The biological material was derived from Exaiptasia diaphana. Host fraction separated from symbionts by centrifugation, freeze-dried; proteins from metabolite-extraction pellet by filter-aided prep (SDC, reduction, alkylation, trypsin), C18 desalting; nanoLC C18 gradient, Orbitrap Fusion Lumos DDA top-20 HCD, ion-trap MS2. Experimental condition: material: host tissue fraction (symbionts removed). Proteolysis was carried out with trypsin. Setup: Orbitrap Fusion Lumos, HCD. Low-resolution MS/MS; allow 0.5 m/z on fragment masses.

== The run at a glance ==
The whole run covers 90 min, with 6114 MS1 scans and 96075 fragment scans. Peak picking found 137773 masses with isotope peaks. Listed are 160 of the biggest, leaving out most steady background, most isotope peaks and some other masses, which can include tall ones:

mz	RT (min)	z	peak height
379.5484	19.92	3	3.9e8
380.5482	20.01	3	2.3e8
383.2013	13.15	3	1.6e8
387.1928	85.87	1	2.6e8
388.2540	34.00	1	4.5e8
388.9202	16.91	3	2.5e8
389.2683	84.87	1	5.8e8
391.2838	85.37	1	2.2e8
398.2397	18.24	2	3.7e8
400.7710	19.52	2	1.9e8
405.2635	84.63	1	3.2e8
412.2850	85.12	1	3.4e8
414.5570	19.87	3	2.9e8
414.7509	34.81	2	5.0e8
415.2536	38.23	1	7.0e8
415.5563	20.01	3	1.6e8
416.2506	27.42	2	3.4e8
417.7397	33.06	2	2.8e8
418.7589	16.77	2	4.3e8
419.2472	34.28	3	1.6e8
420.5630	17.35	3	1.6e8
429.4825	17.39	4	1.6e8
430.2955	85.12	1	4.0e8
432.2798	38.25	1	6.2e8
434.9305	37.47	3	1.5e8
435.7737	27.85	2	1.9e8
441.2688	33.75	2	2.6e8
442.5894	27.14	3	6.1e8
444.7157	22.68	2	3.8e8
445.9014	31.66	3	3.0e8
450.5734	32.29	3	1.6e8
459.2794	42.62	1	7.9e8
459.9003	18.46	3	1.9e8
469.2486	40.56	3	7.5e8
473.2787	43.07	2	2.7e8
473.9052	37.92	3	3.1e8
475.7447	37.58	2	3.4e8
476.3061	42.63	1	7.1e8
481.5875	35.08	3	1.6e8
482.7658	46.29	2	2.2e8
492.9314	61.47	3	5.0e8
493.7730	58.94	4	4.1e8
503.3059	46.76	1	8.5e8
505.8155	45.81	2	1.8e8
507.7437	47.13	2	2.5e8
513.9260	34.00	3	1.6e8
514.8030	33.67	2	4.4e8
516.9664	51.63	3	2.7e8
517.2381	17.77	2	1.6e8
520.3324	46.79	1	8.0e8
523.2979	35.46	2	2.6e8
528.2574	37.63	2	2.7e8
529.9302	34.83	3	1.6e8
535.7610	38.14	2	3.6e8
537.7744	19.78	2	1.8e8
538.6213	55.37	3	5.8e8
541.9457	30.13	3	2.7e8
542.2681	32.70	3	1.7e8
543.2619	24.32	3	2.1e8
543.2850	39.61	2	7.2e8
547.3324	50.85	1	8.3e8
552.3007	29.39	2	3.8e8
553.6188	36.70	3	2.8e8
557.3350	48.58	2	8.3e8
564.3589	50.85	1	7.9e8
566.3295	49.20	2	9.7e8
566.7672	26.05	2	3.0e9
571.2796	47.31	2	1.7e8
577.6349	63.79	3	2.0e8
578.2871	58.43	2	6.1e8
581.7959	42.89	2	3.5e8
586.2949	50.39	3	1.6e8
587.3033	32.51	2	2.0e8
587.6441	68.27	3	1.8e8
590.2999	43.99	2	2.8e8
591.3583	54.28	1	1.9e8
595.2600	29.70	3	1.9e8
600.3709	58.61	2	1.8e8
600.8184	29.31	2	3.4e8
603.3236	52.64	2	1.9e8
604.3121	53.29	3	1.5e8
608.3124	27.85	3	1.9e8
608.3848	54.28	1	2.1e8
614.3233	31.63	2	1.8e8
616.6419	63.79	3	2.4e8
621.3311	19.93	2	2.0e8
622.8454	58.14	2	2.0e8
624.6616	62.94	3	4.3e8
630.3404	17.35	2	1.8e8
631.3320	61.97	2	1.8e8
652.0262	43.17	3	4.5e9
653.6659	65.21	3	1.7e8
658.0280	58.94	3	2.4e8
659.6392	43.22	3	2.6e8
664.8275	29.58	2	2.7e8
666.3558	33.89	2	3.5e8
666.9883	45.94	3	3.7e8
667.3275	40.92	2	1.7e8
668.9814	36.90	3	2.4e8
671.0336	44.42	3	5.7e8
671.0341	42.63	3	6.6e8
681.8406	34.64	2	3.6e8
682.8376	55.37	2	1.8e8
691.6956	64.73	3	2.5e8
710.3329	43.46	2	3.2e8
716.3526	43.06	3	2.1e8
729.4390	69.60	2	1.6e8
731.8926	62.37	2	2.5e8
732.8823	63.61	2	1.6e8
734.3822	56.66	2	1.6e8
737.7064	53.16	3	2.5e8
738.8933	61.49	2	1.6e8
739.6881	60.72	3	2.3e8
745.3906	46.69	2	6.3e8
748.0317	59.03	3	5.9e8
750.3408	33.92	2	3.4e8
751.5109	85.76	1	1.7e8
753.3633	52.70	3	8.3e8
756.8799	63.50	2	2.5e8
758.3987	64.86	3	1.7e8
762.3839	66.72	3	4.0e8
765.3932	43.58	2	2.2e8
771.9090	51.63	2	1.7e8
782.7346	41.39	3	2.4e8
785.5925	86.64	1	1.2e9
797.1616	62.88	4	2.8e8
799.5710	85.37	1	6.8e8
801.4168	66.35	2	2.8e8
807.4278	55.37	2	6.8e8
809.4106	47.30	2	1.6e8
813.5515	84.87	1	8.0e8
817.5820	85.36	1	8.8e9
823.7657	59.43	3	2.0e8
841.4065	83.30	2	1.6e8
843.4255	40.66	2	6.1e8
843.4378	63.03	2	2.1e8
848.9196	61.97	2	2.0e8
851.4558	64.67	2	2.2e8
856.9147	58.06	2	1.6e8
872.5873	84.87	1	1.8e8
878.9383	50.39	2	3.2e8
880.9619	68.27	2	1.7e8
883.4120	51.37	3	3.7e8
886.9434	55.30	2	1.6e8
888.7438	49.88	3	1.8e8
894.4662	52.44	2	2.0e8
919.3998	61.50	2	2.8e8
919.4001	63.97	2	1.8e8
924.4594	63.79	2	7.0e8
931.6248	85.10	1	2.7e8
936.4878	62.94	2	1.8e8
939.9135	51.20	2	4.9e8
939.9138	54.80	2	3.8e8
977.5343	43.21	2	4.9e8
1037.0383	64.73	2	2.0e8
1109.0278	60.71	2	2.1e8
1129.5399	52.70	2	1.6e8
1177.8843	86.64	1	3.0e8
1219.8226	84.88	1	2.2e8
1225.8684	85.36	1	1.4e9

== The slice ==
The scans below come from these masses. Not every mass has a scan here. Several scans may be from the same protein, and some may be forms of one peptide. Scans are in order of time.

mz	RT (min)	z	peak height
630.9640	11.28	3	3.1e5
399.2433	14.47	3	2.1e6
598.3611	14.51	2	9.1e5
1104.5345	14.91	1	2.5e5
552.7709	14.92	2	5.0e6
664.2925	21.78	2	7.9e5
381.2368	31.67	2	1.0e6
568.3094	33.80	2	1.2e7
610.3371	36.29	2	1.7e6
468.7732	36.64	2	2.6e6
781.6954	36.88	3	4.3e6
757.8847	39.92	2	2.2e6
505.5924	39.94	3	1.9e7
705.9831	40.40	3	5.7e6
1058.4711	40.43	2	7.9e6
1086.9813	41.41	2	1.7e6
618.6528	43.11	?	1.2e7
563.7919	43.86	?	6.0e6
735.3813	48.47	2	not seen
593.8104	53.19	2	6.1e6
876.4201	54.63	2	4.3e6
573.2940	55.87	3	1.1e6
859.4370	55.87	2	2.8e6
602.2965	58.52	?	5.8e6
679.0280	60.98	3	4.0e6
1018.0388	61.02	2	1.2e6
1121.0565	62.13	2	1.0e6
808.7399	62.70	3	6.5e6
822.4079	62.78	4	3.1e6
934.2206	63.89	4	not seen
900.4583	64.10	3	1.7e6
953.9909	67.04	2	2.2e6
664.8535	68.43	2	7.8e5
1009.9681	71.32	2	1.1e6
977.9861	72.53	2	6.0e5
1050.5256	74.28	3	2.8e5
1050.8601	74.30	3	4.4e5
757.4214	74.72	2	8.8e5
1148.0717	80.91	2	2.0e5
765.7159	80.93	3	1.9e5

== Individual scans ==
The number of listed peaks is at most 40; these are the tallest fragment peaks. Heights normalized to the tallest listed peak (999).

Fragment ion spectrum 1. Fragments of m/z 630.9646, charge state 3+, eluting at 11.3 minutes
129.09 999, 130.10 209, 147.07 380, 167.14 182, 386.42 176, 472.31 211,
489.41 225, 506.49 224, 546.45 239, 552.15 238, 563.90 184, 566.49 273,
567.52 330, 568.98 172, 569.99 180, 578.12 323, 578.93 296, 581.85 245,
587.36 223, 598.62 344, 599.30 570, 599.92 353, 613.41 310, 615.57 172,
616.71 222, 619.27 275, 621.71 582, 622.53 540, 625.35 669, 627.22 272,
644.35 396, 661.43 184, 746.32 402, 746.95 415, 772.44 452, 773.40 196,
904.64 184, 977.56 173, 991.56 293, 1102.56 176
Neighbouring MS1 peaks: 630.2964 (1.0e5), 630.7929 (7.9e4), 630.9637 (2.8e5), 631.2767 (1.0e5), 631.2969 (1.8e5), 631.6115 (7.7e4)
Ions assigned: {"y1 +K": 147.07, "y5": 546.45, "y6 +D": 661.43, "y8 +DQ": 904.64, "y9 +S": 991.56, "b4": 472.31, "b5 +N[+0.9840]": 587.36, "b6 +G": 644.35, "b7 +Q": 772.44, "b10 +QSD": 1102.56, "b6-17": 627.22, "a1 or y1-18": 129.09, "b10^2 or y10-17^2": 552.15, "y11-18^2 or b11^2": 615.57, "parent-18^3": 625.35, "b7 13C": 773.40}
ID: RAEDN[+0.9840]GQQSDQDKLSAK
Confidence: 0.95
Alternatives: none close
From: Amine oxidase (A0A913XCM1)

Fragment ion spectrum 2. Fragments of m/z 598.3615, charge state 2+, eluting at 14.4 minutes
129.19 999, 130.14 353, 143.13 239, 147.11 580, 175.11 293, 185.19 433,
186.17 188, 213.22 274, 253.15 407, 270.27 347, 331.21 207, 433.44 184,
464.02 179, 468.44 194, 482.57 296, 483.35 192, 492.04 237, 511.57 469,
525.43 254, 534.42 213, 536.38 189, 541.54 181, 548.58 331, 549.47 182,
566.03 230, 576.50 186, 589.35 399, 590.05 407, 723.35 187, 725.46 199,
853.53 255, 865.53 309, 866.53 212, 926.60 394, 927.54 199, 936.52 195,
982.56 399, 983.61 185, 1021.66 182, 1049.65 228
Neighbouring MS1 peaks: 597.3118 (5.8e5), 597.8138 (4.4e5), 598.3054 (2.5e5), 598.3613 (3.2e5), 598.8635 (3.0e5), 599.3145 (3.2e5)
Ions assigned: {"y1 +K": 147.11, "y3 +AL": 331.21, "y9": 926.60, "y9^2": 464.02, "b2 +LR": 270.27, "b8": 865.53, "b8^2": 433.44, "b9 +A": 936.52, "b10 +L": 1049.65, "b10^2": 525.43, "y1-18": 129.19, "b2-17": 253.15, "b5-17": 534.42, "a10": 1021.66, "parent-18^2": 589.35, "b8 13C": 866.53, "y9 13C": 927.54}
ID: LRPPSKADALK
Confidence: 0.99
Alternatives: none close
From: Amine oxidase (A0A913XCM1)

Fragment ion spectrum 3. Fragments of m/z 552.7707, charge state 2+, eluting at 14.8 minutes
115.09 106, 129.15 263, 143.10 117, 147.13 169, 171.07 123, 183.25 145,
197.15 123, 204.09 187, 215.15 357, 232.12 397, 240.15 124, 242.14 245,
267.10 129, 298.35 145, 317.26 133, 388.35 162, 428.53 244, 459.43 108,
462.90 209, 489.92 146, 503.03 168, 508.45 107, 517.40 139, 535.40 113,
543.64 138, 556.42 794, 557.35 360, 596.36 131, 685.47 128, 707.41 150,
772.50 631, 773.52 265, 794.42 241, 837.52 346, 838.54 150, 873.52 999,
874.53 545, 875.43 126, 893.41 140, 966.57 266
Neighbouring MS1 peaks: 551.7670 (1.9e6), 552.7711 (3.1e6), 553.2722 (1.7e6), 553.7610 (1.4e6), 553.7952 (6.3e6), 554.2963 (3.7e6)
Ions assigned: {"y1 +K": 147.13, "y3 +GI": 317.26, "y4 +A": 388.35, "y5 +A": 459.43, "y6 +P": 556.42, "y7 +E": 685.47, "y8 +S": 772.50, "y9 +T": 873.52, "y10^2 +C[+57.0215]": 517.40, "b2 +AC[+57.0215]": 232.12, "y1-18": 129.15, "y10-18^2": 508.45, "a2": 204.09, "parent-18^2": 543.64, "y6 13C": 557.35, "y8 13C": 773.52, "y9 13C": 874.53}
ID: AC[+57.0215]TSEPAAGIK
Confidence: 0.99
Alternatives: none close
From: Amine oxidase (A0A913XCM1)

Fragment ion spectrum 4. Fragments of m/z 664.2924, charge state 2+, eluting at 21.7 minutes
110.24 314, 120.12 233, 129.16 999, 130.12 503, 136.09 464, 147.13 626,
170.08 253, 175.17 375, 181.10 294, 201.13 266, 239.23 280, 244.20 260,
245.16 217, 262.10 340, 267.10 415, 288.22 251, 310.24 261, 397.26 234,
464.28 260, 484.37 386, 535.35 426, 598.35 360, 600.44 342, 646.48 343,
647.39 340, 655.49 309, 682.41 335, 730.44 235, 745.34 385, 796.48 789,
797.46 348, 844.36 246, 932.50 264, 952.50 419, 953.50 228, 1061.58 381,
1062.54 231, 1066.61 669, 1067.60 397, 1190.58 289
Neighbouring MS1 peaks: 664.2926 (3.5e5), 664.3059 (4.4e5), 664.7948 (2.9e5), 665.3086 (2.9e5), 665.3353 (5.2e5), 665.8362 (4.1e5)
Ions assigned: {"y1 +K": 147.13, "y2 +Y": 310.24, "y3 +S": 397.26, "y4 +S": 484.37, "y6 +FV": 730.44, "y8 +SD": 932.50, "y9 +E": 1061.58, "y10 +E": 1190.58, "b2 +HE": 267.10, "b5 +ESD": 598.35, "b6 +F": 745.34, "b7 +V": 844.36, "y1-18": 129.16, "a2": 239.23, "parent-18^2": 655.49, "immonium F": 120.12, "immonium Y": 136.09, "y9 13C": 1062.54}
ID: HEESDFVSSYK
Confidence: 0.99
Alternatives: none close
From: Amine oxidase (A0A913XCM1)

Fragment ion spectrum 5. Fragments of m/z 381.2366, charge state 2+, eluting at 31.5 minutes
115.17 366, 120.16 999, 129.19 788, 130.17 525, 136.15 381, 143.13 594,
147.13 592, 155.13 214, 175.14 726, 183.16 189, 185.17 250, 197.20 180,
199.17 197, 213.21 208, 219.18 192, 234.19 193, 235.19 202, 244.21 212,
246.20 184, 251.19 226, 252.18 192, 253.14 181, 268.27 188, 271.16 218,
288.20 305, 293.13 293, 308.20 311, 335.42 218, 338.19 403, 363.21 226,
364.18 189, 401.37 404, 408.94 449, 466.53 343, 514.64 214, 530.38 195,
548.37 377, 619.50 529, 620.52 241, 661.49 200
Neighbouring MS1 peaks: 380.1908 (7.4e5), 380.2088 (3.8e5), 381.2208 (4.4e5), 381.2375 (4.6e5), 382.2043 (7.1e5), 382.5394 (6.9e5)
Ions assigned: {"y1 +R": 175.14, "y2 +L": 288.20, "y3 +I": 401.37, "y4 +F": 548.37, "y5 +A": 619.50, "b2 +AA": 143.13, "y2-17": 271.16, "y4-18": 530.38, "a2": 115.17, "immonium F": 120.16, "y5 13C": 620.52}
ID: AAAFILR
Confidence: 0.99
Alternatives: none close
From: Beta-glucuronidase (A0A913WSU2)

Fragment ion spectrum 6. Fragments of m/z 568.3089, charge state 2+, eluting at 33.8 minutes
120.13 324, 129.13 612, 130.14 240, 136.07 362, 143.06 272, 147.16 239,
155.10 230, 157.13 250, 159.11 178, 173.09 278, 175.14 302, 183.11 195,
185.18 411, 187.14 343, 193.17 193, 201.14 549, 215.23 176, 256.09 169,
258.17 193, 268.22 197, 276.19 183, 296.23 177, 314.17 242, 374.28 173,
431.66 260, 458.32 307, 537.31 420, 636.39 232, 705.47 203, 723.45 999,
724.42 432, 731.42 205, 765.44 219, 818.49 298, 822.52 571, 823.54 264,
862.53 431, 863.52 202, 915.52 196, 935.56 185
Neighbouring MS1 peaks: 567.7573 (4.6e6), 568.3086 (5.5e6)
Ions assigned: {"y1 +R": 175.14, "y4 +AGA": 374.28, "y5 +Y": 537.31, "y6 +V": 636.39, "y7 +S": 723.45, "y8 +V": 822.52, "y9 +I": 935.56, "b2 +EA": 201.14, "b3 +I": 314.17, "y1-18": 157.13, "y7-18": 705.47, "b2-18": 183.11, "b3-18": 296.23, "a2": 173.09, "immonium Y": 136.07, "y7 13C": 724.42, "y8 13C": 823.54}
ID: EAIVSVYAGAR
Confidence: 0.99
Alternatives: none close
From: Amine oxidase (A0A913XCM1)

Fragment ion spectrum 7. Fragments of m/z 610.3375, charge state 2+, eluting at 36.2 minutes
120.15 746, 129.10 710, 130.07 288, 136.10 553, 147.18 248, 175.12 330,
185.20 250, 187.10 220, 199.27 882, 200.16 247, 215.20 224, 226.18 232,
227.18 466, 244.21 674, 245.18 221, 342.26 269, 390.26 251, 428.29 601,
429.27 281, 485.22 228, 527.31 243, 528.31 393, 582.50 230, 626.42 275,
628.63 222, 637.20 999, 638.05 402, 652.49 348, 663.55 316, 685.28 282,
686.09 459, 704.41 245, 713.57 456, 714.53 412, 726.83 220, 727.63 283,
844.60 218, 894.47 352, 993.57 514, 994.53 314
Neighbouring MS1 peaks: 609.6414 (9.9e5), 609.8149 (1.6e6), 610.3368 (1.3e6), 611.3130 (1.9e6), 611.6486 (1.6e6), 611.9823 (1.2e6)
Ions assigned: {"y1 +K": 147.18, "y4 +GVS": 390.26, "y8": 894.47, "y9 +V": 993.57, "b2 +II": 227.18, "y1-18": 129.10, "a2": 199.27, "immonium F": 120.15, "y9 13C": 994.53}
ID: IIVNNFEGVSK
Confidence: 0.85
Alternatives: another sequence or form (0.15)
From: Sema domain-containing protein (A0A913YUB6)

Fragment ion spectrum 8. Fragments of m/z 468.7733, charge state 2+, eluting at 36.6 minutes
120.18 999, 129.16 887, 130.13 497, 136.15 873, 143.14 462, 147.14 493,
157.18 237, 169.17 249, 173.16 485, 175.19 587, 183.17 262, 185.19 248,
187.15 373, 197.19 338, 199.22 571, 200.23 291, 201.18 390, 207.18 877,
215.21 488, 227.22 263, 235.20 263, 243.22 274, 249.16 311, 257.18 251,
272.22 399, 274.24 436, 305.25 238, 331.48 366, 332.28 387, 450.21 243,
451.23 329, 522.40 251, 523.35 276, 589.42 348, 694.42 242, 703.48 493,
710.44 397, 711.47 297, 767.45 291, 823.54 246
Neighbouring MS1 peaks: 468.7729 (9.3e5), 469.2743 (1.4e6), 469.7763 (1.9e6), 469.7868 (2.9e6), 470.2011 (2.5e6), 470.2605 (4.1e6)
Ions assigned: {"y1 +K": 147.14, "y3 +SA": 305.25, "y6 +EYL": 710.44, "y7 +L": 823.54, "b2 +IL": 227.22, "y1-18": 129.16, "a2": 199.22, "immonium Y": 136.15}
ID: ILEYLSAK
Confidence: 0.75
Alternatives: another sequence or form (0.25)

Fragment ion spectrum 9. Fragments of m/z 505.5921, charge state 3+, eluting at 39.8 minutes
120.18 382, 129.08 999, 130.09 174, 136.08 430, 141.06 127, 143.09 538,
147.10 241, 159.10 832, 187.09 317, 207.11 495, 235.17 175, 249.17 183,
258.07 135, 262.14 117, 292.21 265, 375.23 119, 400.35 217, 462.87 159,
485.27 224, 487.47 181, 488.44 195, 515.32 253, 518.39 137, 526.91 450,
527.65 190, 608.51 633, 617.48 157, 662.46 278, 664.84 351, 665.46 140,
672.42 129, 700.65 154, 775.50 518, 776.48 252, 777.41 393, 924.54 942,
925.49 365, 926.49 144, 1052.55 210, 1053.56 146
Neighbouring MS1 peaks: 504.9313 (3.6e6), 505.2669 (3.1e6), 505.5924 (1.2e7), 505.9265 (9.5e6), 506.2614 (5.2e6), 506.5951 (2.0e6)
Ions assigned: {"y1 +K": 147.10, "y3 +RP": 400.35, "y4 +D": 515.32, "y5 +F": 662.46, "y6 +D": 777.41, "y7 +F": 924.54, "y7^2": 462.87, "y8 +K": 1052.55, "y8^2": 526.91, "y9^2 +Y": 608.51, "y10^2 +L": 664.84, "y11^2 +A": 700.65, "b2 +DA": 187.09, "y1-18": 129.08, "a2": 159.10, "immonium F": 120.18, "immonium Y": 136.08, "y7 13C": 925.49, "y8 13C": 1053.56}
ID: DALYKFDFDRPK
Confidence: 0.99
Alternatives: none close
From: Amine oxidase (A0A913XCM1)

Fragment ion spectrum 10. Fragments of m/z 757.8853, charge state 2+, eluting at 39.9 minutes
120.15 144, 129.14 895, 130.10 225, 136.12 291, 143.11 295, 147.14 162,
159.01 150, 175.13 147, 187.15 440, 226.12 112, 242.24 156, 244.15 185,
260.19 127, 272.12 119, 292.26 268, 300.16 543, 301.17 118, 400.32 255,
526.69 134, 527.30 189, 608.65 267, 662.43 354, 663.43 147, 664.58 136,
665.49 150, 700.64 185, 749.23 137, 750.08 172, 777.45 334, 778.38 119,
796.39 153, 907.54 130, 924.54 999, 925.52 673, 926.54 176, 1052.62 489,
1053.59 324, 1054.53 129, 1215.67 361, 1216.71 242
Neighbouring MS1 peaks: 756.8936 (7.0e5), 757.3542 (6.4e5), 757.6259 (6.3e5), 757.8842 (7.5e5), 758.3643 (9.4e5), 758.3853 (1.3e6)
Same neutral mass as scan 9, in a different charge state and at about the same time. Shared peaks include scan 9's y1, y3, y5, y6, y7, y8, y9^2 and y11^2.
Ions assigned: {"y1 +K": 147.14, "y2 +P": 244.15, "y3 +R": 400.32, "y5 +FD": 662.43, "y6 +D": 777.45, "y7 +F": 924.54, "y8 +K": 1052.62, "y9 +Y": 1215.67, "y9^2": 608.65, "y11^2 +AL": 700.64, "b2 +DA": 187.15, "b3 +L": 300.16, "y1-18": 129.14, "y2-18": 226.12, "y7-17": 907.54, "a2": 159.01, "a3": 272.12, "parent-18^2": 749.23, "immonium F": 120.15, "immonium Y": 136.12, "y5 13C": 663.43, "y6 13C": 778.38, "y7 13C": 925.52, "y8 13C": 1053.59, "y9 13C": 1216.71}
ID: DALYKFDFDRPK
Confidence: 0.99
Alternatives: none close
From: Amine oxidase (A0A913XCM1)

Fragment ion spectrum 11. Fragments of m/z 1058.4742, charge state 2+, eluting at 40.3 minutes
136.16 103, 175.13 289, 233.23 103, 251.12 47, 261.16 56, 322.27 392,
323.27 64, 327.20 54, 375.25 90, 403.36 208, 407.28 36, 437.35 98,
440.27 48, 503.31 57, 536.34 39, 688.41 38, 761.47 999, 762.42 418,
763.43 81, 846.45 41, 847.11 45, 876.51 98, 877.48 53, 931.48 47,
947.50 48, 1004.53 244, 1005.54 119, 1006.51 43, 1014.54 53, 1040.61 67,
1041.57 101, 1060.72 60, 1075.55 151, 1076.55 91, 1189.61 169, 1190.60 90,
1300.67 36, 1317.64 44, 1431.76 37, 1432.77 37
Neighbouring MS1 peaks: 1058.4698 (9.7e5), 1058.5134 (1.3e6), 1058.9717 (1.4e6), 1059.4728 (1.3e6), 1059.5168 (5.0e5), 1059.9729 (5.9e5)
Ions assigned: {"y1 +R": 175.13, "y2 +F": 322.27, "y3 +D": 437.35, "y4 +V": 536.34, "y6 +PQ": 761.47, "y7 +D": 876.51, "y8 +A": 947.50, "y9 +G": 1004.53, "y10 +A": 1075.55, "y11 +N": 1189.61, "y12 +Q": 1317.64, "y13 +N": 1431.76, "y15^2 +PY": 846.45, "b2 +YS": 251.12, "b9": 1041.57, "y12-17": 1300.67, "b2-18": 233.23, "b4-18": 407.28, "y6 13C": 762.42, "y7 13C": 877.48, "y9 13C": 1005.54, "y10 13C": 1076.55, "y11 13C": 1190.60, "y13 13C": 1432.77}
ID: YSSSPYNQNAGADPQVDFR
Confidence: 0.99
Alternatives: none close
From: Amine oxidase (A0A913XCM1)

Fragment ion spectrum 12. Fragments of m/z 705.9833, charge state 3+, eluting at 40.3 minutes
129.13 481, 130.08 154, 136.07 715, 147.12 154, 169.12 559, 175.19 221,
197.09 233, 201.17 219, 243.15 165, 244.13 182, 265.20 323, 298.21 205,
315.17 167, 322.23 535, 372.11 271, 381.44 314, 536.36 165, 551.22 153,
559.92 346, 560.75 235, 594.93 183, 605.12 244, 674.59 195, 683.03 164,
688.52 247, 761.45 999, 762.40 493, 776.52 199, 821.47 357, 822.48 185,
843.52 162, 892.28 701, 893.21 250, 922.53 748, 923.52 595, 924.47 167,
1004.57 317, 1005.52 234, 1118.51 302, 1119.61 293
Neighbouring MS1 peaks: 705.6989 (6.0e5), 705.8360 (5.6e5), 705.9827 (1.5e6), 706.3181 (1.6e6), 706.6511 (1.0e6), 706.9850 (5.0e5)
Same neutral mass as scan 11, in a different charge state and at about the same time. The peaks in common include that scan's y1, y2, y4, y6 and y9.
Ions assigned: {"y1 +R": 175.19, "y2 +F": 322.23, "y4 +VD": 536.36, "y6 +PQ": 761.45, "y6^2": 381.44, "y9 +GAD": 1004.57, "immonium Y": 136.07, "y6 13C": 762.40, "y9 13C": 1005.52}
ID: YSSSPYNQNAGADPQVDFR
Confidence: 0.90
Alternatives: none close
From: Amine oxidase (A0A913XCM1)

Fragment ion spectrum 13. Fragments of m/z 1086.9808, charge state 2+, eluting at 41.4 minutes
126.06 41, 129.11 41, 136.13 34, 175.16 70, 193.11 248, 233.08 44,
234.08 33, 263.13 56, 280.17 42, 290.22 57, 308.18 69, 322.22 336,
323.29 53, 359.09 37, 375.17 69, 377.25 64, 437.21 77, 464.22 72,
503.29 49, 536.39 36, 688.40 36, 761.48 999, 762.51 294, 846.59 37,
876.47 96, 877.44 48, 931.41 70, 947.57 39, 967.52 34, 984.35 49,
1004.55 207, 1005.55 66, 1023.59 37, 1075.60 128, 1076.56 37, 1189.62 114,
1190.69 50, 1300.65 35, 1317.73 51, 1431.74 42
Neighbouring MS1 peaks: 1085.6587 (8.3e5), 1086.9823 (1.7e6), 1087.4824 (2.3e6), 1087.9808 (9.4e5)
Relative to scan 11, the neutral mass is about 57.01 Da heavier. The peaks in common include scan 11's y7, y8, y9, y10, y11, y12, y13 and y15^2. Moved by the same mass: that scan's b2 to 308.18.
Ions assigned: {"y1 +R": 175.16, "y2 +F": 322.22, "y3 +D": 437.21, "y4 +V": 536.39, "y6 +PQ": 761.48, "y7 +D": 876.47, "y8 +A": 947.57, "y9 +G": 1004.55, "y10 +A": 1075.60, "y11 +N": 1189.62, "y12 +Q": 1317.73, "y13 +N": 1431.74, "y15^2 +PY": 846.59, "b2 +[+57.0215]-YS": 308.18, "b8": 984.35, "y12-17": 1300.65, "b2-18": 290.22, "b3-18": 377.25, "b4-18": 464.22, "b8-17": 967.52, "a1": 193.11, "a2": 280.17, "immonium Y": 136.13, "y6 13C": 762.51, "y7 13C": 877.44, "y9 13C": 1005.55, "y10 13C": 1076.56, "y11 13C": 1190.69}
ID: [+57.0215]-YSSSPYNQNAGADPQVDFR
Confidence: 0.65
Alternatives: another sequence or form (0.35)
From: Amine oxidase (A0A913XCM1), if the peptide is right

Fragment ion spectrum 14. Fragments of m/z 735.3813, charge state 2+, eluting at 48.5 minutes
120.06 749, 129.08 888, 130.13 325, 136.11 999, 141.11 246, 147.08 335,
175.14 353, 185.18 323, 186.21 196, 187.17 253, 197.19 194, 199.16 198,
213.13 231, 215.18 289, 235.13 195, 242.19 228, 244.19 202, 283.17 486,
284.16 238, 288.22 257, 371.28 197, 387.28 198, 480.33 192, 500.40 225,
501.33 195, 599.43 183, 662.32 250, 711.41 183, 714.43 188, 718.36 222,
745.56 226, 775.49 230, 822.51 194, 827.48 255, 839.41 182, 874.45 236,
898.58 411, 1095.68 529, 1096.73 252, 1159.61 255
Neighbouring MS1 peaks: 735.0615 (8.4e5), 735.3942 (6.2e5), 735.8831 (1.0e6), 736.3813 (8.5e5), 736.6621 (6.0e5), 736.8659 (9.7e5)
Ions assigned: {"y1 +R": 175.14, "y2 +L": 288.22, "y3 +V": 387.28, "y4 +L": 500.40, "y5 +V": 599.43, "y7 +NN": 827.48, "y8 +A": 898.58, "y11 +GGM[+15.9949]": 1159.61, "y12^2 +Y": 662.32, "a2": 283.17, "immonium Y": 136.11}
ID: FYGGM[+15.9949]ANNVLVLR
Confidence: 0.99
Alternatives: none close
From: Amine oxidase (A0A913XCM1)

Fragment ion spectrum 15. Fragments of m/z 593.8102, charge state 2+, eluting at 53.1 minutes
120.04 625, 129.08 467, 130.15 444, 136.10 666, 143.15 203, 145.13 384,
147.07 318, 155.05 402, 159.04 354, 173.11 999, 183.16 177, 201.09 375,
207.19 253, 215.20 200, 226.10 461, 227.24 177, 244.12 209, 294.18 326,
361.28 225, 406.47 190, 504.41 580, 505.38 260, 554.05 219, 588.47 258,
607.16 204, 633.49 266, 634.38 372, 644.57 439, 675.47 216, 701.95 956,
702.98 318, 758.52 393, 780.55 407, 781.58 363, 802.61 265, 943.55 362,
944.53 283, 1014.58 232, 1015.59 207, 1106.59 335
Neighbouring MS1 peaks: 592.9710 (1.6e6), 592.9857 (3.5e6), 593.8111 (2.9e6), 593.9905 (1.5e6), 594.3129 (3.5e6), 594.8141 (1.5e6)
Ions assigned: {"y1 +K": 147.07, "y2 +F": 294.18, "y4 +PI": 504.41, "y5 +E": 633.49, "y6 +F": 780.55, "y7 +Y": 943.55, "y8 +A": 1014.58, "b2 +AT": 173.11, "b3 +A": 244.12, "y1-18": 129.08, "b2-18": 155.05, "b3-18": 226.10, "a2": 145.13, "immonium F": 120.04, "immonium Y": 136.10, "y4 13C": 505.38}
ID: ATAYFEPIFK
Confidence: 0.99
Alternatives: none close
From: Beta-glucuronidase (A0A913WSU2)

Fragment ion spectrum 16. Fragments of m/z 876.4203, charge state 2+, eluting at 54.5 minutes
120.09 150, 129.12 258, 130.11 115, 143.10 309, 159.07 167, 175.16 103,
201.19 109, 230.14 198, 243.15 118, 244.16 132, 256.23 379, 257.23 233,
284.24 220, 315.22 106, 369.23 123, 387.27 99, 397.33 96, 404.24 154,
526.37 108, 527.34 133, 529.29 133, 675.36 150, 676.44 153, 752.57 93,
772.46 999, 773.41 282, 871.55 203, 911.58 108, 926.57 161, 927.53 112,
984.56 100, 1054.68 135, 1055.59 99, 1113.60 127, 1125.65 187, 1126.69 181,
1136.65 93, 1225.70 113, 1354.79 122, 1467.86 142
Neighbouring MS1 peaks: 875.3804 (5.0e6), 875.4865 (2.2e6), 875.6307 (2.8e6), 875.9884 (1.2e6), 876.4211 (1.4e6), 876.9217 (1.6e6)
Ions assigned: {"y2 +PK": 244.16, "y3 +C[+57.0215]": 404.24, "y6 +GVD": 675.36, "y7 +P": 772.46, "y8 +V": 871.55, "y9 +L": 984.56, "y10 +E": 1113.60, "y1-18": 129.12, "a2": 143.10, "b4-18 or y3-17": 387.27, "immonium F": 120.09, "y7 13C": 773.41}
ID: LGM[+15.9949]SSFELVPGVDC[+57.0215]PK
Confidence: 0.90
Alternatives: none close
From: Amine oxidase (A0A913XCM1)

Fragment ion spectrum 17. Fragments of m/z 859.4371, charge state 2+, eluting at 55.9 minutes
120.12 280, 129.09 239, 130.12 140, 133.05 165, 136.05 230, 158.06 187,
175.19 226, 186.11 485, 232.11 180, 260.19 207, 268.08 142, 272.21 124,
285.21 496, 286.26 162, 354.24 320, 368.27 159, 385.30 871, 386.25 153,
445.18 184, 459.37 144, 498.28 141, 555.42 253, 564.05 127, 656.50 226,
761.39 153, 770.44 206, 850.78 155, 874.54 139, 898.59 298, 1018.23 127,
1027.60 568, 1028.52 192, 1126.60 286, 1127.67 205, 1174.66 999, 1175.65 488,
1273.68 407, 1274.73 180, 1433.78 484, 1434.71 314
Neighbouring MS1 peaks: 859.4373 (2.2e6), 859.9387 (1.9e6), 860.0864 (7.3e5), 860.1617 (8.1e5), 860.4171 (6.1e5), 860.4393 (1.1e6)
Ions assigned: {"y1 +R": 175.19, "y3 +PL": 385.30, "y4 +I": 498.28, "y5 +G": 555.42, "y6 +T": 656.50, "y7 +N": 770.44, "y8 +Q": 898.59, "y9 +E": 1027.60, "y10 +F": 1174.66, "y11 +V": 1273.68, "y12 +C[+57.0215]": 1433.78, "b2 +NA": 186.11, "b3 +V": 285.21, "b4 +C[+57.0215]": 445.18, "y3-17": 368.27, "b3-17": 268.08, "a2 or y1-17": 158.06, "parent-18^2": 850.78, "immonium F": 120.12, "y3 13C": 386.25, "y9 13C": 1028.52, "y10 13C": 1175.65, "y11 13C": 1274.73, "y12 13C": 1434.71}
ID: NAVC[+57.0215]VFEQNTGIPLR
Confidence: 0.99
Alternatives: none close
From: Amine oxidase (A0A913XCM1)

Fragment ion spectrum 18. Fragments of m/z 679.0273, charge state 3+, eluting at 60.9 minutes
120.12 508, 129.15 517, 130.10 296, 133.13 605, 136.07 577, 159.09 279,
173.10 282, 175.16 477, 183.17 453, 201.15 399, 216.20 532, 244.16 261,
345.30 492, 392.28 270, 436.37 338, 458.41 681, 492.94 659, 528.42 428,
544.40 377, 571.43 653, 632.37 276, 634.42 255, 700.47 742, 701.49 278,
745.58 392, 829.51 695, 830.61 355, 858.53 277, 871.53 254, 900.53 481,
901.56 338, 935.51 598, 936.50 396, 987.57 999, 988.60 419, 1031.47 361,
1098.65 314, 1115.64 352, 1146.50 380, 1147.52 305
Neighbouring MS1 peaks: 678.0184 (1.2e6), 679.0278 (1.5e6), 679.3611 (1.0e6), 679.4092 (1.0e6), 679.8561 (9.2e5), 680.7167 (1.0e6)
Ions assigned: {"y1 +R": 175.16, "y3 +AV": 345.30, "y3^2": 173.10, "y4 +I": 458.41, "y5 +I": 571.43, "y6 +E": 700.47, "y7 +E": 829.51, "y8 +A": 900.53, "y9 +S": 987.57, "b2 +KS": 216.20, "b5 +SQI": 544.40, "b8 +FED": 935.51, "immonium F": 120.12, "y6 13C": 701.49, "y7 13C": 830.61, "y8 13C": 901.56, "b8 13C": 936.50, "y9 13C": 988.60}
ID: KSSQIFEDLSAEEIIAVR
Confidence: 0.99
Alternatives: none close
From: Amine oxidase (A0A913XCM1)

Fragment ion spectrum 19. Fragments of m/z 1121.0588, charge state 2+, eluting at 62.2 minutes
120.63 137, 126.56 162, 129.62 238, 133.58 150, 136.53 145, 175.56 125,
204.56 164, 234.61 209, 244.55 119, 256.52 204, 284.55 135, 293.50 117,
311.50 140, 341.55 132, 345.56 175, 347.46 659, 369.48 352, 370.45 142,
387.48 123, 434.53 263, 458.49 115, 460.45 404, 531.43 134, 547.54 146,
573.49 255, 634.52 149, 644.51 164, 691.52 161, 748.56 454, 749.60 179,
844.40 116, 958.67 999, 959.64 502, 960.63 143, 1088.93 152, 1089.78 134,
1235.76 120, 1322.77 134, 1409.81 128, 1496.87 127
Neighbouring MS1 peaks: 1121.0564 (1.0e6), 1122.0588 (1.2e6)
Ions assigned: {"y2 +SK": 234.61, "y3 +L": 347.46, "y4 +S": 434.53, "y5 +I": 547.54, "y6 +S": 634.52, "y7 +G": 691.52, "y8 +G": 748.56, "y10 +PI": 958.67, "y12 +NY": 1235.76, "y13 +S": 1322.77, "y14 +S": 1409.81, "y15 +S": 1496.87, "b4": 460.45, "b5 +L": 573.49, "b6 +A": 644.51, "y8 13C": 749.60, "y10 13C": 959.64}
ID: DAC[+57.0215]LLATSSSNYPIGGSISLSK
Confidence: 0.99
Alternatives: none close
From: Sema domain-containing protein (A0A913YUB6)

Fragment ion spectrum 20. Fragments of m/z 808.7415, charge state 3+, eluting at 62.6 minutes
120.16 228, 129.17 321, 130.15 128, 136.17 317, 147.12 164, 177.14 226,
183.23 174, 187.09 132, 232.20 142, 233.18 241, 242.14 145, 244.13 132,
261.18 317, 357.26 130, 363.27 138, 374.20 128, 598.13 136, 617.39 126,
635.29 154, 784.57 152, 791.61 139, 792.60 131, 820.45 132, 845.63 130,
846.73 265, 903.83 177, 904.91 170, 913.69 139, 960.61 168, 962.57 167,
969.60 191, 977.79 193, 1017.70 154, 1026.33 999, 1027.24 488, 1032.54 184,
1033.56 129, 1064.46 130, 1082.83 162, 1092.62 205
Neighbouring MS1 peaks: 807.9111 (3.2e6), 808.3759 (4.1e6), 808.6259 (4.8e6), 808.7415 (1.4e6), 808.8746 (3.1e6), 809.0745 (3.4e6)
Ions assigned: {"y1 +K": 147.12, "y6": 617.39, "y9 +TIE": 960.61, "y15^2": 846.73, "y17^2 +FD": 977.79, "y18^2 +P": 1026.33, "y19^2 +I": 1082.83, "b2 +YP": 261.18, "b3 +I": 374.20, "b7": 820.45, "b18^2": 1032.54, "y1-18": 129.17, "a2": 233.18, "immonium F": 120.16, "immonium Y": 136.17}
ID: YPIPFDSRPFDETIEAGQITK
Confidence: 0.99
Alternatives: none close
From: Amine oxidase (A0A913XCM1)

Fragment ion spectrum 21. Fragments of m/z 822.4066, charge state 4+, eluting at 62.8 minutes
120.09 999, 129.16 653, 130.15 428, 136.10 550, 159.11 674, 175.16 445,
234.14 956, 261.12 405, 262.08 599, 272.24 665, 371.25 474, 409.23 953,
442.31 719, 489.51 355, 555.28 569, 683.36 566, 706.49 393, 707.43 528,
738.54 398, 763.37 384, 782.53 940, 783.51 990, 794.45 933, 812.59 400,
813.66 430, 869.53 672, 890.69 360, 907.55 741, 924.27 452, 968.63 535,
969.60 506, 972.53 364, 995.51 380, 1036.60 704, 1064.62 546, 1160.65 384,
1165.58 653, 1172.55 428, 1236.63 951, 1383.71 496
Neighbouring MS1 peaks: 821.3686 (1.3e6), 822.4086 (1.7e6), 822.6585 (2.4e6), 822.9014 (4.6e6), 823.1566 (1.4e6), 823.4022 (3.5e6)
Ions assigned: {"y1 +R": 175.16, "y2 +P": 272.24, "y3 +V": 371.25, "y4 +A": 442.31, "y5 +L": 555.28, "y7 +EQ": 812.59, "y8 +G": 869.53, "y9 +V": 968.63, "b9": 995.51, "b6 or y6": 683.36, "immonium F": 120.09, "immonium Y": 136.10, "immonium W": 159.11}
ID: WTNSGHQIAVGDDDGKVFIYDVGEQLAVPR
Confidence: 0.90
Alternatives: none close
From: Uncharacterized protein (A0A913XL75)

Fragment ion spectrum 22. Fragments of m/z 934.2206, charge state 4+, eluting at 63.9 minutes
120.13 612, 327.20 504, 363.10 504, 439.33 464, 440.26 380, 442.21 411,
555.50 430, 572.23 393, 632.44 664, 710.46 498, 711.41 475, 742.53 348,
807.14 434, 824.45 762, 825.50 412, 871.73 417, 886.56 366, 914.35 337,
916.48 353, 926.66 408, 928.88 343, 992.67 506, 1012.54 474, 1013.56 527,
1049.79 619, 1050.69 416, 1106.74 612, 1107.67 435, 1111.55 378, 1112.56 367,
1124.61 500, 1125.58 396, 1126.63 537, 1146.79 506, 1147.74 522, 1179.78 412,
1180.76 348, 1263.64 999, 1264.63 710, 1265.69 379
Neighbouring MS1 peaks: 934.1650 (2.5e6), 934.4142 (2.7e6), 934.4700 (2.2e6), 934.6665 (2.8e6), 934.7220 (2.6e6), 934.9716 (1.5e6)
Ions assigned: {"y7": 824.45, "y11": 1263.64, "b13^2": 742.53, "b14^2 +E": 807.14, "b15^2 +E": 871.73, "b16^2 +N": 928.88, "b17^2 +Q": 992.67, "b18^2 +N": 1049.79, "b20^2 +LF": 1179.78, "immonium F": 120.13, "y7 13C": 825.50, "y11 13C": 1264.63}
ID: NKRPLNAVGC[+57.0215]PYLEENQNLFLPNDISSNFEIK
Confidence: 0.90
Alternatives: none close
From: Sema domain-containing protein (A0A913YUB6)

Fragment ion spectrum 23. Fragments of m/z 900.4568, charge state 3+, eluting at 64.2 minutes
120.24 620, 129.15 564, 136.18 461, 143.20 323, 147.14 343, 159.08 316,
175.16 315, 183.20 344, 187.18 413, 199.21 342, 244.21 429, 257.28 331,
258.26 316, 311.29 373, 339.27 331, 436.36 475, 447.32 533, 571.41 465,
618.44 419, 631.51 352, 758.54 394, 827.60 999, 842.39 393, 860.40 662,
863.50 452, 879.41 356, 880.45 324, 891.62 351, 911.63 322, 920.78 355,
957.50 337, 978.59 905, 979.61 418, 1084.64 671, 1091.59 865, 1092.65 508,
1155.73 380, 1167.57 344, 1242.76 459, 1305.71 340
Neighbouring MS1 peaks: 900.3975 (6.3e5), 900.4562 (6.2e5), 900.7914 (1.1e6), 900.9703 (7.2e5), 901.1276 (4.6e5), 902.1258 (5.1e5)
Ions assigned: {"y1 +K": 147.14, "y4 +TQA": 447.32, "y8": 863.50, "y9 +D": 978.59, "y10 +L": 1091.59, "y12 +TL": 1305.71, "y17^2": 920.78, "b2 +VS": 187.18, "b8": 860.40, "b9 +P": 957.50, "b11 +PI": 1167.57, "y1-18": 129.15, "b8-18": 842.39, "a2": 159.08, "y9 13C": 979.61, "y10 13C": 1092.65}
ID: VSVSQDDEPPIQVTLLDSDTITQAK
Confidence: 0.90
Alternatives: none close
From: Sema domain-containing protein (A0A913YUB6)

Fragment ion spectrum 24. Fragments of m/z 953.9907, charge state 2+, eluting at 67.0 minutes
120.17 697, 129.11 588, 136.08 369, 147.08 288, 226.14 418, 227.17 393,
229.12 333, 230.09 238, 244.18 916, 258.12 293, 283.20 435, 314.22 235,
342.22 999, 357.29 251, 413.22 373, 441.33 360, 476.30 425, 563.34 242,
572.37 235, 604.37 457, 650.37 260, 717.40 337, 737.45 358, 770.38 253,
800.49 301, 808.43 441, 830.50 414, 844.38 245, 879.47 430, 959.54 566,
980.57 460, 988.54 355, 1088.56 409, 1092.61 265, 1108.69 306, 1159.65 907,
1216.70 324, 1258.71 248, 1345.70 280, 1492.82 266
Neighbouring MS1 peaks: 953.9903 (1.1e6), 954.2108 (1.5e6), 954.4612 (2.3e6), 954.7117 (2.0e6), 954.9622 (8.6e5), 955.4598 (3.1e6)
Ions assigned: {"b5": 563.34, "a2": 147.08, "immonium F": 120.17}
ID: SSQIFEDLSAEEIIAVR
Confidence: 0.60
Alternatives: another sequence or form (0.40)
From: Amine oxidase (A0A913XCM1), if the peptide is right

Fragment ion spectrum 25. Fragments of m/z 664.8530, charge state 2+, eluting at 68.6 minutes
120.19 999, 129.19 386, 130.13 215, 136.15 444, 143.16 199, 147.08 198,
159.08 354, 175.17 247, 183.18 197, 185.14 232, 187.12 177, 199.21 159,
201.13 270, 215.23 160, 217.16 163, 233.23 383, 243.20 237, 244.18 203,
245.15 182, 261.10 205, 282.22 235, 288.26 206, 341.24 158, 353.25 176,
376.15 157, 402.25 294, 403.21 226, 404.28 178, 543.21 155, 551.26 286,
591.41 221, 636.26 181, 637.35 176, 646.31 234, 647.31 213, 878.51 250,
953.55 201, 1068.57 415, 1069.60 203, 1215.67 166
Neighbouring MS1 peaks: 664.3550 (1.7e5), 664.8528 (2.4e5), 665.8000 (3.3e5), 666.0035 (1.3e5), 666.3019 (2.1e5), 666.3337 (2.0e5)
Ions assigned: {"y1 +R": 175.17, "y2 +L": 288.26, "y5 +FGV": 591.41, "y8 +TNF": 953.55, "y9 +D": 1068.57, "y10 +F": 1215.67, "b2 +IF": 261.10, "b3 +D": 376.15, "b2-18": 243.20, "a2": 233.23, "immonium F": 120.19, "y9 13C": 1069.60}
ID: IFDTNFFGVLR
Confidence: 0.99
Alternatives: none close
From: Retinol dehydrogenase 8 (A0A913XFA7)

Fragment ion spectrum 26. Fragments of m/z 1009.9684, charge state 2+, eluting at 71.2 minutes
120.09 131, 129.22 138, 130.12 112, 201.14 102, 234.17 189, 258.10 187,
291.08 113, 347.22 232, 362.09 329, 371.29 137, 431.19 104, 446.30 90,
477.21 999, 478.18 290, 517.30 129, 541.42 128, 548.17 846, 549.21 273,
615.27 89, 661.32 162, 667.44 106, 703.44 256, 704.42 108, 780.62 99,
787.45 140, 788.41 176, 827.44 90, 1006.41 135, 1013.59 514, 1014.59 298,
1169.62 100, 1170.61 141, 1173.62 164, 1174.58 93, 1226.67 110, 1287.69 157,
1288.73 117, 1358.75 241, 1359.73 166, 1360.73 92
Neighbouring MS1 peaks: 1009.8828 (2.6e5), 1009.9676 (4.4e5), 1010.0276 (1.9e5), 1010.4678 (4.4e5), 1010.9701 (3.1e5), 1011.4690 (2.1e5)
Ions assigned: {"y2 +SK": 234.17, "y3 +L": 347.22, "y4 +V": 446.30, "y5 +A": 517.30, "y7 +GE": 703.44, "y10 +PNV": 1013.59, "y11 +C[+57.0215]": 1173.62, "y12 +N": 1287.69, "y13 +A": 1358.75, "b2 +C[+39.9949]F": 291.08, "b3 +A": 362.09, "b4 +D": 477.21, "b5 +A": 548.17, "b6 +I": 661.32, "b9 +ANC[+57.0215]": 1006.41, "y1-18": 129.22, "immonium F": 120.09, "b4 13C": 478.18, "b5 13C": 549.21, "y7 13C": 704.42, "y10 13C": 1014.59, "y11 13C": 1174.58, "y12 13C": 1288.73, "y13 13C": 1359.73}
ID: C[+39.9949]FADAIANC[+57.0215]PNVGEAVLSK
Confidence: 0.75
Alternatives: another sequence or form (0.25)
From: Sema domain-containing protein (A0A913YUB6), if the peptide is right

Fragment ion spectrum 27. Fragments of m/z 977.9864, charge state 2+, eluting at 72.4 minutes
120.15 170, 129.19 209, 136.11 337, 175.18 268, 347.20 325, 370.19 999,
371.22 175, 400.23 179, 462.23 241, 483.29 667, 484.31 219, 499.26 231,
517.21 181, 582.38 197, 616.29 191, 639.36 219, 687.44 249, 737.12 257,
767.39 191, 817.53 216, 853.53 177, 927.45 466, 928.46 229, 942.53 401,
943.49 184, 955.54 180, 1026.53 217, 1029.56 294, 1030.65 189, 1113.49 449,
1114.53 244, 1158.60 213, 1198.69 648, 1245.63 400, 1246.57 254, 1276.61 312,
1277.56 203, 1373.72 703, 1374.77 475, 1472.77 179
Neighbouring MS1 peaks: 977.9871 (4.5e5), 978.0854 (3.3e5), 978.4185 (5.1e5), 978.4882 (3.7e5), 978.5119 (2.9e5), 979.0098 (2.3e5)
Ions assigned: {"y1 +R": 175.18, "y3 +AT": 347.20, "y4 +D": 462.23, "y8": 942.53, "y9 +S": 1029.56, "y10 +E": 1158.60, "y11 +S": 1245.63, "y13 +GA": 1373.72, "y13^2": 687.44, "y14 +V": 1472.77, "y14^2": 737.12, "b3 +C[+39.9949]IL": 370.19, "b4 +L": 483.29, "b5 +V": 582.38, "b6 +G": 639.36, "immonium F": 120.15, "b3 13C": 371.22, "b4 13C": 484.31, "y8 13C": 943.49, "y9 13C": 1030.65, "y11 13C": 1246.57, "y13 13C": 1374.77}
ID: C[+39.9949]ILLVGASESPFHVDATR
Confidence: 0.70
Alternatives: another sequence or form (0.30)
From: Sema domain-containing protein (A0A913YUB6), if the peptide is right

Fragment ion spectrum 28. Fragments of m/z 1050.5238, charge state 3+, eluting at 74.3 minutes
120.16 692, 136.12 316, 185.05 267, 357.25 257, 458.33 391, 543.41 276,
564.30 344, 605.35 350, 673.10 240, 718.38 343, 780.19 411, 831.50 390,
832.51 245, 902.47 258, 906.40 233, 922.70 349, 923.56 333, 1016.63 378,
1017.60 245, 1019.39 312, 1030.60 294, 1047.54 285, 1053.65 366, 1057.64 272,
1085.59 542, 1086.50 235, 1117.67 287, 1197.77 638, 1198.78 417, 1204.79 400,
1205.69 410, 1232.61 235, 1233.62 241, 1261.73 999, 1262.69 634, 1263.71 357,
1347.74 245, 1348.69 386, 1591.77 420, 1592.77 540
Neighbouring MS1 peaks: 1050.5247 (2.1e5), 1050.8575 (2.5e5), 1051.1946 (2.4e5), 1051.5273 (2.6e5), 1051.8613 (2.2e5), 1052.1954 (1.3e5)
Ions assigned: {"y3 +PIK": 357.25, "y4 +T": 458.33, "y5 +M[+15.9949]": 605.35, "y6 +L": 718.38, "y7 +L": 831.50, "y9 +NA": 1016.63, "y10 +T": 1117.67, "y11 +S": 1204.79, "y12 +G": 1261.73, "y15^2 +PSI": 780.19, "b4": 564.30, "b8": 1085.59, "b8^2": 543.41, "b9 +F": 1232.61, "b10 +D": 1347.74, "b12 +ED": 1591.77, "a8": 1057.64, "immonium F": 120.16, "immonium Y": 136.12, "y7 13C": 832.51, "y9 13C": 1017.60, "b8 13C": 1086.50, "y12 13C": 1262.69}
ID: FFIRPFNYFDEDPSIGSTNALLM[+15.9949]TPIK
Confidence: 0.99
Alternatives: none close
From: Amine oxidase (A0A913XCM1)

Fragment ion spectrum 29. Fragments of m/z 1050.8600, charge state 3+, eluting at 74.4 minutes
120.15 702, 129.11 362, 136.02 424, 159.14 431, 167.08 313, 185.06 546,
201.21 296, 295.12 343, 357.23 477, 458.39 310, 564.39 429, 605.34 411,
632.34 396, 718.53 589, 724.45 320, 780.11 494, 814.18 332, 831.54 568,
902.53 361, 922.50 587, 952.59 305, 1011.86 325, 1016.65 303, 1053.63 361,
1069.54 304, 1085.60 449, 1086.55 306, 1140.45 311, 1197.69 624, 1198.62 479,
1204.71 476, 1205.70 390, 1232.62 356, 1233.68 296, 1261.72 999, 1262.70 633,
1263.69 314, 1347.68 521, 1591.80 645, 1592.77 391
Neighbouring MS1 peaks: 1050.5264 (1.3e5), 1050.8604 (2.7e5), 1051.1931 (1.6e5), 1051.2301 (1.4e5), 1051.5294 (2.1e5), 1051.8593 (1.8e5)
Ions assigned: {"y3 +PIK": 357.23, "y4 +T": 458.39, "y5 +M[+15.9949]": 605.34, "y6 +L": 718.53, "y7 +L": 831.54, "y8 +A": 902.53, "y9 +N": 1016.65, "y11 +ST": 1204.71, "y12 +G": 1261.72, "y15^2 +PSI": 780.11, "y25^3": 952.59, "b2 +FF": 295.12, "b4 +IR": 564.39, "b7 +PFN": 922.50, "b8 +Y": 1085.60, "b9 +F": 1232.62, "b10 +D": 1347.68, "b12 +ED": 1591.80, "y1-18": 129.11, "immonium F": 120.15, "immonium Y": 136.02, "b8 13C": 1086.55, "y11 13C": 1205.70, "b9 13C": 1233.68, "y12 13C": 1262.70, "b12 13C": 1592.77}
ID: FFIRPFNYFDEDPSIGSTNALLM[+15.9949]TPIK as its M+1 isotope
Confidence: 0.99
Alternatives: none close
From: Amine oxidase (A0A913XCM1)

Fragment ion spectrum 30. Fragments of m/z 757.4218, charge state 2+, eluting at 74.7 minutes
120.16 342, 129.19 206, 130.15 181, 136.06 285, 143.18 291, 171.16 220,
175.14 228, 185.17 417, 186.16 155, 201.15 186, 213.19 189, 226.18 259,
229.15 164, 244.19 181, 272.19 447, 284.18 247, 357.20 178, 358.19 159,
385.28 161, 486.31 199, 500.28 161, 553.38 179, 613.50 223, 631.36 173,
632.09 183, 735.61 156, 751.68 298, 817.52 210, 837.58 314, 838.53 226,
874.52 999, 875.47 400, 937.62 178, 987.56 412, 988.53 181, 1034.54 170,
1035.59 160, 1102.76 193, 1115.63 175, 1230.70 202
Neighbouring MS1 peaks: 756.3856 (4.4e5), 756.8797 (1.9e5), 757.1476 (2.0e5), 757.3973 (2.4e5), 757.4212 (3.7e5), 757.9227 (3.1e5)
Ions assigned: {"y1 +R": 175.14, "y2 +P": 272.19, "y4 +VE": 500.28, "y5 +I": 613.50, "y7 +GF": 817.52, "y8 +G": 874.52, "y9 +L": 987.56, "y10 +Q": 1115.63, "y11 +D": 1230.70, "b2 +GI": 171.16, "b3 +L": 284.18, "a2": 143.18, "immonium F": 120.16, "y8 13C": 875.47, "y9 13C": 988.53}
ID: GILDQLGGFIVEPR
Confidence: 0.99
Alternatives: none close
From: Guanylate cyclase (A0A913YL03)

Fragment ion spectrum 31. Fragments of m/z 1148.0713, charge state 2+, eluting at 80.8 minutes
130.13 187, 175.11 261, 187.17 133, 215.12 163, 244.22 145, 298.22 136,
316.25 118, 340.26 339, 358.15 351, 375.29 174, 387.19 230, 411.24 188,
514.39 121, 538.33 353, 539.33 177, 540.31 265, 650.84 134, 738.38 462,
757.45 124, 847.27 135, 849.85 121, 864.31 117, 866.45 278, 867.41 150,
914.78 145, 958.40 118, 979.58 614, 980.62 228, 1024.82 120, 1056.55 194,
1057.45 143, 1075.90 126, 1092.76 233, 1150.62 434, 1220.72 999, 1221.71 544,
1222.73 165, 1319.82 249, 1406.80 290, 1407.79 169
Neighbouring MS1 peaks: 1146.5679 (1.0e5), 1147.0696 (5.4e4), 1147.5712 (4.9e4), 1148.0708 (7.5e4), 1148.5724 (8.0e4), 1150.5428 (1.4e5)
Ions assigned: {"y1 +R": 175.11, "y3 +AE": 375.29, "y4 +Y": 538.33, "y6 +SI": 738.38, "y7 +Q": 866.45, "y8 +L": 979.58, "y9 +L": 1092.76, "y11 +AG": 1220.72, "y12 +V": 1319.82, "y13 +S": 1406.80, "b3 +ELD": 358.15, "b3-18": 340.26, "b5-18": 540.31, "b9-18": 958.40, "a2": 215.12, "y7 13C": 867.41, "y8 13C": 980.62, "y11 13C": 1221.71, "y13 13C": 1407.79}
ID: ELDVTSDESVAGLLQSIYAER
Confidence: 0.99
Alternatives: none close
From: Retinol dehydrogenase 8 (A0A913XFA7)

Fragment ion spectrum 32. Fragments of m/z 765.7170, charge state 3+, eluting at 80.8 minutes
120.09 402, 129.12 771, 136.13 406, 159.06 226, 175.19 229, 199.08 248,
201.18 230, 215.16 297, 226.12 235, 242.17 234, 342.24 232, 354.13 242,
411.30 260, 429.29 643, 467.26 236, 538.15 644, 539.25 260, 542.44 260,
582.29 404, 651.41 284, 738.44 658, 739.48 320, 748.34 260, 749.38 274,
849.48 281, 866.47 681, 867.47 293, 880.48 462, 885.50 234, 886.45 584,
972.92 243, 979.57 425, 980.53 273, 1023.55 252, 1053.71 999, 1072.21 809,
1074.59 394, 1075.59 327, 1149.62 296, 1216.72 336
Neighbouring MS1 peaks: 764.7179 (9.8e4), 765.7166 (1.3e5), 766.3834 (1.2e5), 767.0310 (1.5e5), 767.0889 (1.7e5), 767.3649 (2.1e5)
The same neutral mass as scan 31, at another charge and at about the same time. Shared peaks include that scan's y1, y6, y7 and y8.
Ions assigned: {"y1 +R": 175.19, "y5": 651.41, "y6 +S": 738.44, "y7 +Q": 866.47, "y8 +L": 979.57, "y10 +GL": 1149.62, "y7-17": 849.48, "b2-17": 226.12, "a2": 215.16, "a4": 429.29, "y4 or b10^2": 538.15, "y9-18 or y20-18^2": 1074.59, "immonium Y": 136.13, "y6 13C": 739.48, "y7 13C": 867.47, "y8 13C": 980.53}
ID: ELDVTSDESVAGLLQSIYAER
Confidence: 0.90
Alternatives: none close
From: Retinol dehydrogenase 8 (A0A913XFA7)

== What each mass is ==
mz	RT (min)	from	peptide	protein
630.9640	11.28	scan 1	RAEDN[+0.9840]GQQSDQDKLSAK	Amine oxidase (A0A913XCM1)
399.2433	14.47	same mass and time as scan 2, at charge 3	LRPPSKADALK	Amine oxidase (A0A913XCM1)
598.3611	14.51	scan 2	LRPPSKADALK	Amine oxidase (A0A913XCM1)
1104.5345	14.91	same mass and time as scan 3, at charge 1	AC[+57.0215]TSEPAAGIK	Amine oxidase (A0A913XCM1)
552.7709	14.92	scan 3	AC[+57.0215]TSEPAAGIK	Amine oxidase (A0A913XCM1)
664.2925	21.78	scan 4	HEESDFVSSYK	Amine oxidase (A0A913XCM1)
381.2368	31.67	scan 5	AAAFILR	Beta-glucuronidase (A0A913WSU2)
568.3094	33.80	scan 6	EAIVSVYAGAR	Amine oxidase (A0A913XCM1)
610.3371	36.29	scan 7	IIVNNFEGVSK	Sema domain-containing protein (A0A913YUB6)
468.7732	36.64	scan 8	ILEYLSAK (uncertain)	-
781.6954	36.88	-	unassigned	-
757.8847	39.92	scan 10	DALYKFDFDRPK	Amine oxidase (A0A913XCM1)
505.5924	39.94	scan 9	DALYKFDFDRPK	Amine oxidase (A0A913XCM1)
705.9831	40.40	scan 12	YSSSPYNQNAGADPQVDFR	Amine oxidase (A0A913XCM1)
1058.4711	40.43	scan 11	YSSSPYNQNAGADPQVDFR	Amine oxidase (A0A913XCM1)
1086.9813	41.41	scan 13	[+57.0215]-YSSSPYNQNAGADPQVDFR (uncertain)	Amine oxidase (A0A913XCM1), if the peptide is right
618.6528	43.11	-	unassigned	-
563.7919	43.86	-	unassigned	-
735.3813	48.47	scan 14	FYGGM[+15.9949]ANNVLVLR	Amine oxidase (A0A913XCM1)
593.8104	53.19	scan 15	ATAYFEPIFK	Beta-glucuronidase (A0A913WSU2)
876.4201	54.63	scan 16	LGM[+15.9949]SSFELVPGVDC[+57.0215]PK	Amine oxidase (A0A913XCM1)
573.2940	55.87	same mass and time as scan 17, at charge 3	NAVC[+57.0215]VFEQNTGIPLR	Amine oxidase (A0A913XCM1)
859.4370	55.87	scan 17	NAVC[+57.0215]VFEQNTGIPLR	Amine oxidase (A0A913XCM1)
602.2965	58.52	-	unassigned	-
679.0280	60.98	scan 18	KSSQIFEDLSAEEIIAVR	Amine oxidase (A0A913XCM1)
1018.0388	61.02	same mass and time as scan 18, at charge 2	KSSQIFEDLSAEEIIAVR	Amine oxidase (A0A913XCM1)
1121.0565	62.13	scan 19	DAC[+57.0215]LLATSSSNYPIGGSISLSK	Sema domain-containing protein (A0A913YUB6)
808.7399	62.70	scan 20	YPIPFDSRPFDETIEAGQITK	Amine oxidase (A0A913XCM1)
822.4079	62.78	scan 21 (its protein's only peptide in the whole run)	WTNSGHQIAVGDDDGKVFIYDVGEQLAVPR	Uncharacterized protein (A0A913XL75) (rests on one peptide)
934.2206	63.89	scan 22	NKRPLNAVGC[+57.0215]PYLEENQNLFLPNDISSNFEIK	Sema domain-containing protein (A0A913YUB6)
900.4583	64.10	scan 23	VSVSQDDEPPIQVTLLDSDTITQAK	Sema domain-containing protein (A0A913YUB6)
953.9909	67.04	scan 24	SSQIFEDLSAEEIIAVR (uncertain)	Amine oxidase (A0A913XCM1), if the peptide is right
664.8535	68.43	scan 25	IFDTNFFGVLR	Retinol dehydrogenase 8 (A0A913XFA7)
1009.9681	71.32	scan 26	C[+39.9949]FADAIANC[+57.0215]PNVGEAVLSK (uncertain)	Sema domain-containing protein (A0A913YUB6), if the peptide is right
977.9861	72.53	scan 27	C[+39.9949]ILLVGASESPFHVDATR (uncertain)	Sema domain-containing protein (A0A913YUB6), if the peptide is right
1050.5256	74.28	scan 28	FFIRPFNYFDEDPSIGSTNALLM[+15.9949]TPIK	Amine oxidase (A0A913XCM1)
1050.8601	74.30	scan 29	FFIRPFNYFDEDPSIGSTNALLM[+15.9949]TPIK as its M+1 isotope	Amine oxidase (A0A913XCM1)
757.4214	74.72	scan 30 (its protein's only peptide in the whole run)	GILDQLGGFIVEPR	Guanylate cyclase (A0A913YL03) (rests on one peptide)
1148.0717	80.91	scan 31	ELDVTSDESVAGLLQSIYAER	Retinol dehydrogenase 8 (A0A913XFA7)
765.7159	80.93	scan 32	ELDVTSDESVAGLLQSIYAER	Retinol dehydrogenase 8 (A0A913XFA7)

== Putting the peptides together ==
- Scans 1, 2, 3, 4, 6, 9, 10, 11, 12, 14, 16, 17, 18, 20, 28 and 29: 13 peptides of Amine oxidase (A0A913XCM1). These scans cover residues 54-81, 85-102, 131-141, 153-163, 190-210, 427-442, 463-477, 479-502, 613-624, 683-701 and 743-769 of its 799 residues. Scans 13 and 24 may belong here too.
- Scans 5 and 15: 2 peptides of Beta-glucuronidase (A0A913WSU2). These scans cover residues 466-475 and 624-630 of its 677 residues.
- Scans 7, 19, 22 and 23: 4 peptides of Sema domain-containing protein (A0A913YUB6). These scans cover residues 378-399, 675-706, 910-920 and 1522-1546 of its 1896 residues. Scans 26 and 27 may belong here too.
- Scans 25, 31 and 32: 2 peptides of Retinol dehydrogenase 8 (A0A913XFA7). These scans cover residues 65-85 and 114-124 of its 633 residues.